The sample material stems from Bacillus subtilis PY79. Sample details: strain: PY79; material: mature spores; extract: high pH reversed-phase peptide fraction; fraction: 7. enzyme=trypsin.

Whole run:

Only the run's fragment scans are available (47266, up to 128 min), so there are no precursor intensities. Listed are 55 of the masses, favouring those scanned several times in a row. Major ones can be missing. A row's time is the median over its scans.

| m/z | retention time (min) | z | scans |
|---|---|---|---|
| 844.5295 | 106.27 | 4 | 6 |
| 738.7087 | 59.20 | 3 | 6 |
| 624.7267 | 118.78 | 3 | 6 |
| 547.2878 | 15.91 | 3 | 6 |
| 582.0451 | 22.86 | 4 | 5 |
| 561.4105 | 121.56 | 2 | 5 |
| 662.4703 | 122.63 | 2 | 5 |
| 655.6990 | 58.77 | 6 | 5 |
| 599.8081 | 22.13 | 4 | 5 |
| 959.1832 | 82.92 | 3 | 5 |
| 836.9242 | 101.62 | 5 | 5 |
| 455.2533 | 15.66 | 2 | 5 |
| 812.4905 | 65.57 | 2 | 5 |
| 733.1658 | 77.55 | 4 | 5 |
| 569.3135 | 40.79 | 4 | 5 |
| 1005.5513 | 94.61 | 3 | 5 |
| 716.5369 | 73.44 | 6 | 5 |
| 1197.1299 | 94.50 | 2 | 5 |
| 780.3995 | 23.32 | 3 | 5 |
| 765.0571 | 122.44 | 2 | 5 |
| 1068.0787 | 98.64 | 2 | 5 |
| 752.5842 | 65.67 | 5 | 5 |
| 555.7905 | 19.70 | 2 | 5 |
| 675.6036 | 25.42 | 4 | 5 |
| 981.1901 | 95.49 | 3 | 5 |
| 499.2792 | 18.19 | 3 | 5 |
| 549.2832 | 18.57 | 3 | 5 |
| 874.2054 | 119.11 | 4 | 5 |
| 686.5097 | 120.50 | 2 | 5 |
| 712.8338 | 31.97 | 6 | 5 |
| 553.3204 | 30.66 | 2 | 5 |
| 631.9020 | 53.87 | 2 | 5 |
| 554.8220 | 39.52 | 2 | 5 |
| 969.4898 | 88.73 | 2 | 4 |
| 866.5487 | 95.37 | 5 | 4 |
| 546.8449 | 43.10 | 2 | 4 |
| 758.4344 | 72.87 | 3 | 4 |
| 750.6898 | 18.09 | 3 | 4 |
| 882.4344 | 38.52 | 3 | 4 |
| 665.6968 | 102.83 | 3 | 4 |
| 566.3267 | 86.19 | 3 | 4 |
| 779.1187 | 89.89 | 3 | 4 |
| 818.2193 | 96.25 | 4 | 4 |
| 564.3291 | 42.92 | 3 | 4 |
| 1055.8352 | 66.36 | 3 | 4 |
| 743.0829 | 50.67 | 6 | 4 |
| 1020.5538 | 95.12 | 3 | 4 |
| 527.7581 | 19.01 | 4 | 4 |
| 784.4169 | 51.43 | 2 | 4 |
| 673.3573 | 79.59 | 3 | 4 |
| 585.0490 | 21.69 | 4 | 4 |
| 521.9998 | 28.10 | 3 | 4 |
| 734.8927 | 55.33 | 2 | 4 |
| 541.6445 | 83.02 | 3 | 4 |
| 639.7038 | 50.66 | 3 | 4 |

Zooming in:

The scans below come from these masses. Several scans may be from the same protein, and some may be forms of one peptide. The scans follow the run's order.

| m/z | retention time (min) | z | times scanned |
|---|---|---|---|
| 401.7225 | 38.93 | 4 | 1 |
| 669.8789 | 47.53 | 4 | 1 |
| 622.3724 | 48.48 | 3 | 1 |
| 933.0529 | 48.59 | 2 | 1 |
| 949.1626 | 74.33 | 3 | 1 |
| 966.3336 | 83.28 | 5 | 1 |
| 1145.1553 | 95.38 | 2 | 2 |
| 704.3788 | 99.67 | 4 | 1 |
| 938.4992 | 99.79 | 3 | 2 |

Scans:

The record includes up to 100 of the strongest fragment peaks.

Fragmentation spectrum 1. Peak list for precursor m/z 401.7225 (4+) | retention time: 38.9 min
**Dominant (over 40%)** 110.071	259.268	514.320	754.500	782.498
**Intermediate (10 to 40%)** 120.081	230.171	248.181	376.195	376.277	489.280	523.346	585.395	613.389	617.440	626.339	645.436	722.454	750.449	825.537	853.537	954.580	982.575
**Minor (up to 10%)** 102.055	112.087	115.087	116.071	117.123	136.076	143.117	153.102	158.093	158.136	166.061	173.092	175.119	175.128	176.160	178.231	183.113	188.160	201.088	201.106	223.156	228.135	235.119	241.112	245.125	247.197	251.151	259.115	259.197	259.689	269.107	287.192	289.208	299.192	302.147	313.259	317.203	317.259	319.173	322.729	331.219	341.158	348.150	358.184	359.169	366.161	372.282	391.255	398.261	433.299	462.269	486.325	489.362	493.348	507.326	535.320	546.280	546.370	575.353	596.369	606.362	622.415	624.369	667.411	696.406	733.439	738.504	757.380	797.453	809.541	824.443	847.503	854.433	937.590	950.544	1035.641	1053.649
Peak identities:
  110.071 imm(H)
  514.320 b3
  376.195 y4
  613.389 b4
  230.171 intact tag
  750.449 b5
  585.395 a4
  489.280 y5
  626.339 y6
  722.454 a5
  175.119 y1
  287.192 b1
  372.282 a2
  486.325 a3
  847.503 b6
  158.093 y1-NH3
  359.169 y4-NH3
  757.380 y7
  366.161 internal HPM
  854.433 y8
  245.125 y2-NH3
  319.173 y3
  358.184 y4-H2O
  302.147 y3-NH3
  228.135 internal IGG
  259.197 a1
  112.087 imm(R-NH3)
Top candidate: [+229.1629]-GLNVHPMHIGGSR
How sure: confident
From: UPF0173 metal-dependent hydrolase YtkL (ytkL, Q795U4)

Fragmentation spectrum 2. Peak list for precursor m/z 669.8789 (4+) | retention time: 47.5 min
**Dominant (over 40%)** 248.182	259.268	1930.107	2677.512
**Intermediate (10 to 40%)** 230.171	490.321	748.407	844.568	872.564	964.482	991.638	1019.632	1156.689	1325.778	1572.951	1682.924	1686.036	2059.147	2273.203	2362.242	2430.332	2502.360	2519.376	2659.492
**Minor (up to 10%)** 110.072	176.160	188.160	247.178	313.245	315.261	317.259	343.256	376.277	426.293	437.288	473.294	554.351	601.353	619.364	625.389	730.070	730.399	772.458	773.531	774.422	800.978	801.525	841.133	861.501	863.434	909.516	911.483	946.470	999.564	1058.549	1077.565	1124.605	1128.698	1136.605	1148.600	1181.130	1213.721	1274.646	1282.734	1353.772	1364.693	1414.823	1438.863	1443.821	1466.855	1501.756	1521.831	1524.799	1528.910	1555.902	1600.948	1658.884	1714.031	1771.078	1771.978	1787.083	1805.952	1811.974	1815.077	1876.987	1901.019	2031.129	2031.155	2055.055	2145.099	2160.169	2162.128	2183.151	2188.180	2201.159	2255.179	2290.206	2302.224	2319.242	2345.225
Peak identities:
  230.171 intact tag
  748.407 y4
  490.321 y2
  964.482 y6
  376.277 y1
  619.364 y3
  863.434 y5
  730.399 y4-H2O
  110.072 imm(H)
  1274.646 y10-H2O
  1077.565 y7
  1148.600 y8
  473.294 y2-NH3
  946.470 y6-H2O
  601.353 y3-H2O
Top candidate: [+229.1629]-VK[+229.1629]LTQAFHGSAITDEENK[+229.1629] as its M+1 isotope
How sure: fairly confident
From: UPF0173 metal-dependent hydrolase YtkL (ytkL, Q795U4)

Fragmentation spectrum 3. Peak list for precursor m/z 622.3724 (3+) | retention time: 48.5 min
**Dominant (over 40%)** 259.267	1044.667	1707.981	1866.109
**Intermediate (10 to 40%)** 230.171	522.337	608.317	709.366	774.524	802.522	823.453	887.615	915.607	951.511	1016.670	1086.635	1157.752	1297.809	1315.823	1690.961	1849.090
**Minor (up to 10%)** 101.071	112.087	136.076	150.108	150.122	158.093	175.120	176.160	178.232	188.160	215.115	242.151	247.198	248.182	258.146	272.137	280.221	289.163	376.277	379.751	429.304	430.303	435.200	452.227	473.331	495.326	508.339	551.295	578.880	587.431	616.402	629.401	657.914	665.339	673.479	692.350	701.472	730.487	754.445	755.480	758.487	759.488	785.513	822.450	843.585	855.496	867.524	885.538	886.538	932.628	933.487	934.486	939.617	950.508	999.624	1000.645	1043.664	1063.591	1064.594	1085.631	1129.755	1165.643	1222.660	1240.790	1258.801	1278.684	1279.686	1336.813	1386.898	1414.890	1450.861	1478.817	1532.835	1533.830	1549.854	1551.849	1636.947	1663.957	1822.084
Peak identities:
  802.522 b4
  774.524 a4
  709.366 y7
  915.607 b5
  887.615 a5
  230.171 intact tag
  522.337 b6++
  608.317 y6
  822.450 y8
  452.227 y4
  435.200 y4-NH3
  701.472 b3
  175.120 y1
  136.076 imm(Y)
  950.508 y9
  158.093 y1-NH3
  272.137 y3-NH3
  657.914 b9++
  587.431 b1
  289.163 y3
  578.880 b7++
  673.479 a3
  933.487 y9-NH3
  215.115 y2-NH3
  1043.664 b6
  551.295 y5
  258.146 internal TGV
  101.071 imm(Q)
  112.087 imm(R-NH3)
  629.401 b8++
  1278.684 y13
  1063.591 y10
Top candidate: [+229.1629]-K[+229.1629]GGTIQITGVYGGR
How sure: confident
From: Uncharacterized zinc-type alcohol dehydrogenase-like protein AdhB (adhB, O06012)

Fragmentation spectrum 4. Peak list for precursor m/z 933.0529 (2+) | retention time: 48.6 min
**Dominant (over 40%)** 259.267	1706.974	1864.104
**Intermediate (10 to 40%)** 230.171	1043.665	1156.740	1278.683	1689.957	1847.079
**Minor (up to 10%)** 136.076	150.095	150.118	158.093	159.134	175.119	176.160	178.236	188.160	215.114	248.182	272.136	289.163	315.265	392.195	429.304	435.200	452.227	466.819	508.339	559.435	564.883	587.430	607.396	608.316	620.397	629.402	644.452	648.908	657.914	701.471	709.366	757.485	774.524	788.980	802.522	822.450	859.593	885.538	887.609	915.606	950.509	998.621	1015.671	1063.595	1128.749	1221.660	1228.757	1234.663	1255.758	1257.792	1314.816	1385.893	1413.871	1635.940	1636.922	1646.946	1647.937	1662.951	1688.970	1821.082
The same neutral mass as scan 3, at another charge and at about the same time. Recurring here: scan 3's y3, y4, y6, y7, y8, y9, y10 and y13.
Peak identities:
  1043.665 b6
  230.171 intact tag
  1278.683 y13
  1156.740 b7
  657.914 b9++
  915.606 b5
  587.430 b1
  887.609 a5
  435.200 y4-NH3
  629.402 b8++
  559.435 a1
  648.908 b9-H2O++
  802.522 b4
  175.119 y1
  608.316 y6
  774.524 a4
  709.366 y7
  452.227 y4
  1314.816 b9
  1221.660 y12
  1063.595 y10
  822.450 y8
  620.397 b8-H2O++
  272.136 y3-NH3
  950.509 y9
  158.093 y1-NH3
  1015.671 a6
  136.076 imm(Y)
  1128.749 a7
  644.452 b2
  289.163 y3
  701.471 b3
  788.980 b11++
  1257.792 b8
  215.114 y2-NH3
Top candidate: [+229.1629]-K[+229.1629]GGTIQITGVYGGR
How sure: confident
From: Uncharacterized zinc-type alcohol dehydrogenase-like protein AdhB (adhB, O06012)

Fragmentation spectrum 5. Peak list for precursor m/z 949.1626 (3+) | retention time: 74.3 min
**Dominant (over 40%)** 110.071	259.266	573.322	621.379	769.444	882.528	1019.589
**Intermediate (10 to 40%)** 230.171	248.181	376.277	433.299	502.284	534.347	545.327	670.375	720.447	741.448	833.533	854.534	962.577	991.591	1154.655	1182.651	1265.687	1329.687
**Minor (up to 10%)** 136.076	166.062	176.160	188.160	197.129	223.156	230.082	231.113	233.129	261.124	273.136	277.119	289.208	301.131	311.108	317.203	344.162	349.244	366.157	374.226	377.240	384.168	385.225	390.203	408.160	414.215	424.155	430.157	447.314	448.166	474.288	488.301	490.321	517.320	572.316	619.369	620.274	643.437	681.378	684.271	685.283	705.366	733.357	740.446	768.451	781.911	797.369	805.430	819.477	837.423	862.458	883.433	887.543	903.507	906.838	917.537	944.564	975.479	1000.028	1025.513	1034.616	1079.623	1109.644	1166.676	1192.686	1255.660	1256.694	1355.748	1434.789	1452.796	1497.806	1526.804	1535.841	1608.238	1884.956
Peak identities:
  882.528 b7
  769.444 b6
  1019.589 b8
  573.322 b4
  621.379 y4
  110.071 imm(H)
  230.171 intact tag
  1182.651 b9
  741.448 a6
  720.447 y5
  670.375 b5
  502.284 b3
  1265.687 b10-CH4SO
  833.533 y6
  854.534 a7
  1154.655 a9
  433.299 y2
  1329.687 b10
  534.347 y3
  376.277 y1
  991.591 a8
  962.577 y7
  545.327 a4
  1109.644 y8
  1192.686 y9-CH4SO
  1452.796 y11-CH4SO
  408.160 internal YM[+15.9949]P
  233.129 internal PY-CO
  273.136 internal HY-CO
  474.288 a3
  301.131 internal HY
  136.076 imm(Y)
  1355.748 y10-CH4SO
  261.124 internal PY
  317.203 b1
  289.208 a1
  414.215 internal IHY
  424.155 internal M[+15.9949]FE
  705.366 b11-NH3++
  374.226 b2
  944.564 y7-H2O
  197.129 internal PV
  517.320 y3-NH3
  277.119 internal FE
  684.271 internal PYM[+15.9949]FE
  311.108 internal YM[+15.9949]
  390.203 internal FEL
  448.166 internal HYM[+15.9949]
Top candidate: [+229.1629]-SGQAPVIHYM[+15.9949]PYM[+15.9949]FELVSTGK[+229.1629]
How sure: confident
From: Uncharacterized zinc-type alcohol dehydrogenase-like protein AdhB (adhB, O06012)

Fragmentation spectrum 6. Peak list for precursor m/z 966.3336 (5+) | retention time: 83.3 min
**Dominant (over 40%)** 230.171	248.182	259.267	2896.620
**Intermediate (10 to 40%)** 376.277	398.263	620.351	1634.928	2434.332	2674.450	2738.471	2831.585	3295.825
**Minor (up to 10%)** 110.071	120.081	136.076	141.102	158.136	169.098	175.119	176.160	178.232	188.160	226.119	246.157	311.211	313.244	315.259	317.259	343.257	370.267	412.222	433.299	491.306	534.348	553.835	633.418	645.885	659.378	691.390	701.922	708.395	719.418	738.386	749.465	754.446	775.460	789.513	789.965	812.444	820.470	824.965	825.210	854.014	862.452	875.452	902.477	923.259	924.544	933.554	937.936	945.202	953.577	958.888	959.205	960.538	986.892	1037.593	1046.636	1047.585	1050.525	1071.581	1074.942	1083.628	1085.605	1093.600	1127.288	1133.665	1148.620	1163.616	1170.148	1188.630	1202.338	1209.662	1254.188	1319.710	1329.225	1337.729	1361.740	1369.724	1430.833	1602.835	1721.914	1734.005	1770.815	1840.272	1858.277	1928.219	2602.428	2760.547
Peak identities:
  230.171 intact tag
  376.277 y1
  620.351 y3
  820.470 y5
  719.418 y4
  1721.914 y28++
  491.306 y2
  110.071 imm(H)
  933.554 y6
  136.076 imm(Y)
  1046.636 y7
  120.081 imm(F)
  246.157 y2++
  1093.600 b16++
Top candidate: [+229.1629]-VK[+229.1629]LTQAFHGSAITDEEN[+0.9840]K[+229.1629]TITYTGM[+15.9949]PAGILLTVEDK[+229.1629] as its M+2 isotope
How sure: leaning
Lower-ranked matches: [+229.1629]-VK[+229.1629]LTQAFHGSAITDEENK[+229.1629]TITYTGM[+15.9949]PAGILLTVEDK[+229.1629] as its M+3 isotope [doubtful]
Deamidation and a 13C precursor both add about 1 Da.
From: UPF0173 metal-dependent hydrolase YtkL (ytkL, Q795U4)

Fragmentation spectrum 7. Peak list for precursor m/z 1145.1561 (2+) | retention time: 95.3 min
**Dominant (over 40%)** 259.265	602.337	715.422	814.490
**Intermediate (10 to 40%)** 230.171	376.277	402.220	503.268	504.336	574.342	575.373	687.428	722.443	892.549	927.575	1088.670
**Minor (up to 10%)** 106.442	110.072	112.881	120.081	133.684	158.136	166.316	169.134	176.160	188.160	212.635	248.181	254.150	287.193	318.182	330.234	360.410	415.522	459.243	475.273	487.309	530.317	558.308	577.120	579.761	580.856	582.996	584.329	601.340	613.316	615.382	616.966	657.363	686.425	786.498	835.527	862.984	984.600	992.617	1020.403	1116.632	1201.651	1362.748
Peak identities:
  602.337 b4
  715.422 b5
  814.490 b6
  402.220 b2
  230.171 intact tag
  503.268 b3
  574.342 a4
  575.373 y3
  892.549 y6
  376.277 y1
  722.443 y4
  927.575 b7
  504.336 y2
  1088.670 y8
  687.428 a5
  1362.748 y11
  786.498 a6
  984.600 b8
  1201.651 b10
  475.273 a3
  835.527 y5
  584.329 b4-H2O
  487.309 y2-NH3
  287.193 b1
  254.150 internal GPV
  120.081 imm(F)
  318.182 internal GLF
Top candidate: [+229.1629]-GDTVIVLGC[+57.0215]GPVGLFAQK[+229.1629]
How sure: confident
From: Uncharacterized zinc-type alcohol dehydrogenase-like protein AdhB (adhB, O06012)

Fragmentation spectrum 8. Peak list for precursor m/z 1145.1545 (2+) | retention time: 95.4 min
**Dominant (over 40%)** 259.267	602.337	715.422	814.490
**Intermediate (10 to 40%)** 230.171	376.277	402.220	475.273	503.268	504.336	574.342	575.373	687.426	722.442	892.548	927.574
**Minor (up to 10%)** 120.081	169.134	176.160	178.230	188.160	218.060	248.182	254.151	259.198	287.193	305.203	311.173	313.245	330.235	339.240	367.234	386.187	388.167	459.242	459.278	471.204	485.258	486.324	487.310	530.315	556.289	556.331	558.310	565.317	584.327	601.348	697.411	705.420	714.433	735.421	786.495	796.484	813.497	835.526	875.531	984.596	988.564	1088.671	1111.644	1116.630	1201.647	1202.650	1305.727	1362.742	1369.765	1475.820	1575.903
The same precursor as scan 7 and at about the same time. Shared peaks include that scan's y1, y2, y3, y4, y5, y6, y8 and y11.
Peak identities:
  602.337 b4
  715.422 b5
  814.490 b6
  503.268 b3
  402.220 b2
  230.171 intact tag
  892.548 y6
  574.342 a4
  376.277 y1
  722.442 y4
  687.426 a5
  927.574 b7
  575.373 y3
  504.336 y2
  475.273 a3
  984.596 b8
  1362.742 y11
  1088.671 y8
  786.495 a6
  835.526 y5
  487.310 y2-NH3
  584.327 b4-H2O
  1202.650 b10 isotope
  1201.647 b10
  485.258 b3-H2O
  1475.820 y12
  287.193 b1
  1305.727 y10
  254.151 internal GPV
  697.411 b5-H2O
  120.081 imm(F)
  367.234 internal PVGL
  259.198 a1
  311.173 internal GPVG
  705.420 y4-NH3
  796.484 b6-H2O
  388.167 internal LGC[+57.0215]G
  218.060 internal GC[+57.0215]
  486.324 y2-H2O
Top candidate: [+229.1629]-GDTVIVLGC[+57.0215]GPVGLFAQK[+229.1629]
How sure: confident
From: Uncharacterized zinc-type alcohol dehydrogenase-like protein AdhB (adhB, O06012)

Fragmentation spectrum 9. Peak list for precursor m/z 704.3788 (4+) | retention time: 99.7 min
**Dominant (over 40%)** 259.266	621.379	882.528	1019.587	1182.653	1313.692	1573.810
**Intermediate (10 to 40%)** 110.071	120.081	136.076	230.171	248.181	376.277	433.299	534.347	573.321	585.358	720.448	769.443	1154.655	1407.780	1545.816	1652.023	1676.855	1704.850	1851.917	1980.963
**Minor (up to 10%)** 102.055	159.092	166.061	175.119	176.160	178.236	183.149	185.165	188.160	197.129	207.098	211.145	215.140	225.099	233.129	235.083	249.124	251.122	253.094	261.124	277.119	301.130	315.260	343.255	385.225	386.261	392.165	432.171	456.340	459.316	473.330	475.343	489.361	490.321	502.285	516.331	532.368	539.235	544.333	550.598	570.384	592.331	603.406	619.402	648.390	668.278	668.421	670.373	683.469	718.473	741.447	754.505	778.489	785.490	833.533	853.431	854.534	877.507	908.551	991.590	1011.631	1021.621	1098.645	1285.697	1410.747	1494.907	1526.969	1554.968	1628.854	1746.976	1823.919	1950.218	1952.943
Peak identities:
  1313.692 b10
  1182.653 b9
  1019.587 b8
  1573.810 b12
  621.379 y4
  882.528 b7
  433.299 y2
  1704.850 b13
  120.081 imm(F)
  230.171 intact tag
  1980.963 b15
  1545.816 a12
  376.277 y1
  769.443 b6
  534.347 y3
  1851.917 b14
  110.071 imm(H)
  1676.855 a13
  720.448 y5
  1154.655 a9
  573.321 b4
  136.076 imm(Y)
  1410.747 b11
  1285.697 a10
  261.124 internal PY
  991.590 a8
  277.119 internal FE
  392.165 internal YMP
  233.129 internal PY-CO
  102.055 imm(E)
  1823.919 a14
  741.447 a6
  668.278 internal PYMFE
  516.331 y3-H2O
  502.285 b3
  854.534 a7
  301.130 internal HY
  833.533 y6
  539.235 internal PYMF
  249.124 internal FE-CO
  197.129 internal PV
  432.171 internal HYM
  670.373 b5
Top candidate: [+229.1629]-SGQAPVIHYMPYMFELVSTGK[+229.1629] as its M+1 isotope
How sure: confident
From: Uncharacterized zinc-type alcohol dehydrogenase-like protein AdhB (adhB, O06012)

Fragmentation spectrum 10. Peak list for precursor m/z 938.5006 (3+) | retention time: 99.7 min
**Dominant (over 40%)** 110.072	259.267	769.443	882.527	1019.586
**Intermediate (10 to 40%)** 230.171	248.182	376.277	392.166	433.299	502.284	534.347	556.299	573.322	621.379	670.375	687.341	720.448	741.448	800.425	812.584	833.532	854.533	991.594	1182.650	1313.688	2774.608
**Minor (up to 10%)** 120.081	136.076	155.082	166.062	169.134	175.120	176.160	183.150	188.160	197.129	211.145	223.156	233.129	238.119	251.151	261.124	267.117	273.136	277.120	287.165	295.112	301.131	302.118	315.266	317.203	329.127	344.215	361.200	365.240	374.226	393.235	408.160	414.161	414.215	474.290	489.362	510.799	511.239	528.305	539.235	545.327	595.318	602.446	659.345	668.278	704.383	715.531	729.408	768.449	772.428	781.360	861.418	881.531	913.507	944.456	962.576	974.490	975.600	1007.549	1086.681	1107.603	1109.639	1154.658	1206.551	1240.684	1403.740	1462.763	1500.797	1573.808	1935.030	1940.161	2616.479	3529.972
Relative to scan 5, the neutral mass is about 31.99 Da lighter. The peaks in common include that scan's y1, y2, y3, y4, y5, y6, y7 and y8.
Peak identities:
  882.527 b7
  769.443 b6
  1019.586 b8
  110.072 imm(H)
  230.171 intact tag
  573.322 b4
  621.379 y4
  1182.650 b9
  741.448 a6
  670.375 b5
  720.448 y5
  502.284 b3
  854.533 a7
  376.277 y1
  433.299 y2
  534.347 y3
  556.299 b4-NH3
  1313.688 b10
  833.532 y6
  991.594 a8
  392.166 internal YMP
  261.124 internal PY
  136.076 imm(Y)
  962.576 y7
  1154.658 a9
  233.129 internal PY-CO
  1109.639 y8
  545.327 a4
  1500.797 y11
  668.278 internal PYMFE
  301.131 internal HY
  273.136 internal HY-CO
  1240.684 y9
  474.290 a3
  1573.808 b12
  781.360 internal PYMFEL
  295.112 internal YM
  277.120 internal FE
  408.160 internal MFE
  120.081 imm(F)
  169.134 internal PV-CO
  414.215 internal IHY
  267.117 internal YM-CO
  197.129 internal PV
  223.156 internal IH-CO
  251.151 internal IH
  539.235 internal PYMF
  317.203 b1
  374.226 b2
  1403.740 y10
Top candidate: [+229.1629]-SGQAPVIHYMPYMFELVSTGK[+229.1629]
How sure: confident
From: Uncharacterized zinc-type alcohol dehydrogenase-like protein AdhB (adhB, O06012)

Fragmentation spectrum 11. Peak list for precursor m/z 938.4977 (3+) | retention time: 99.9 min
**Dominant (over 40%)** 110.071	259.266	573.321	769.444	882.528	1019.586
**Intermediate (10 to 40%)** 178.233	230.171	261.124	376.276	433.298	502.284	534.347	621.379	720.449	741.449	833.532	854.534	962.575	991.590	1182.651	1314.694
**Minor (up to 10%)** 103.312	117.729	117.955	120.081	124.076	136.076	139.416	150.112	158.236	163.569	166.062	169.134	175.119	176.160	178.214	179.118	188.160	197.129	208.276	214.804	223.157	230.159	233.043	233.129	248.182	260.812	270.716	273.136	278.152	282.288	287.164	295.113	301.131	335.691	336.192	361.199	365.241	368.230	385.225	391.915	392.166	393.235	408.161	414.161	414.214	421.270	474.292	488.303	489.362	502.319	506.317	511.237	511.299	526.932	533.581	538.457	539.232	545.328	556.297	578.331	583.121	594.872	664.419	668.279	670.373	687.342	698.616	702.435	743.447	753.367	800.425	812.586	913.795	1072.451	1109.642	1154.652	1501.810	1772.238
Same precursor as scan 10 and at about the same time. The peaks in common include that scan's y1, y2, y3, y4, y5, y6, y7 and y8.
Peak identities:
  882.528 b7
  769.444 b6
  1019.586 b8
  110.071 imm(H)
  573.321 b4
  621.379 y4
  230.171 intact tag
  1182.651 b9
  741.449 a6
  720.449 y5
  502.284 b3
  854.534 a7
  534.347 y3
  433.298 y2
  261.124 internal PY
  833.532 y6
  991.590 a8
  962.575 y7
  376.276 y1
  392.166 internal YMP
  1109.642 y8
  233.129 internal PY-CO
  545.328 a4
  670.373 b5
  1154.652 a9
  136.076 imm(Y)
  668.279 internal PYMFE
  301.131 internal HY
  474.292 a3
  414.214 internal IHY
  273.136 internal HY-CO
  702.435 y5-H2O
  197.129 internal PV
  539.232 internal PYMF
  408.161 internal MFE
  556.297 b4-NH3
  169.134 internal PV-CO
  295.113 internal YM
  120.081 imm(F)
Top candidate: [+229.1629]-SGQAPVIHYMPYMFELVSTGK[+229.1629]
How sure: confident
From: Uncharacterized zinc-type alcohol dehydrogenase-like protein AdhB (adhB, O06012)

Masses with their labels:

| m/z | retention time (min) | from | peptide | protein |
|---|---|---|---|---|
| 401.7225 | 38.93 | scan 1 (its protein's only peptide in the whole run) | [+229.1629]-GLNVHPMHIGGSR | ytkL (rests on one peptide) |
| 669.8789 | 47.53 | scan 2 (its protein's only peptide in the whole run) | [+229.1629]-VK[+229.1629]LTQAFHGSAITDEENK[+229.1629] as its M+1 isotope | ytkL (rests on one peptide) |
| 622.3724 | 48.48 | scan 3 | [+229.1629]-K[+229.1629]GGTIQITGVYGGR | adhB |
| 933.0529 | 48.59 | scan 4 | [+229.1629]-K[+229.1629]GGTIQITGVYGGR | adhB |
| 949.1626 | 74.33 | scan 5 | [+229.1629]-SGQAPVIHYM[+15.9949]PYM[+15.9949]FELVSTGK[+229.1629] | adhB |
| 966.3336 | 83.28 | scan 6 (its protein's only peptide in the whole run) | [+229.1629]-VK[+229.1629]LTQAFHGSAITDEEN[+0.9840]K[+229.1629]TITYTGM[+15.9949]PAGILLTVEDK[+229.1629] as its M+2 isotope (uncertain) | ytkL (rests on one peptide) |
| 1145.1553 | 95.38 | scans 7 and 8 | [+229.1629]-GDTVIVLGC[+57.0215]GPVGLFAQK[+229.1629] | adhB |
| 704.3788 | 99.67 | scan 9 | [+229.1629]-SGQAPVIHYMPYMFELVSTGK[+229.1629] as its M+1 isotope | adhB |
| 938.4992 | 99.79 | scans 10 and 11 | [+229.1629]-SGQAPVIHYMPYMFELVSTGK[+229.1629] | adhB |

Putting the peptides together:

- Scans 1, 2 and 6: 3 peptides of UPF0173 metal-dependent hydrolase YtkL (ytkL, Q795U4). These scans cover residues 82-94 and 101-136 of its 227 residues.
- Scans 3, 4, 5, 7, 8, 9, 10 and 11: 3 peptides of Uncharacterized zinc-type alcohol dehydrogenase-like protein AdhB (adhB, O06012). These scans cover residues 179-196, 290-303 and 321-341 of its 378 residues.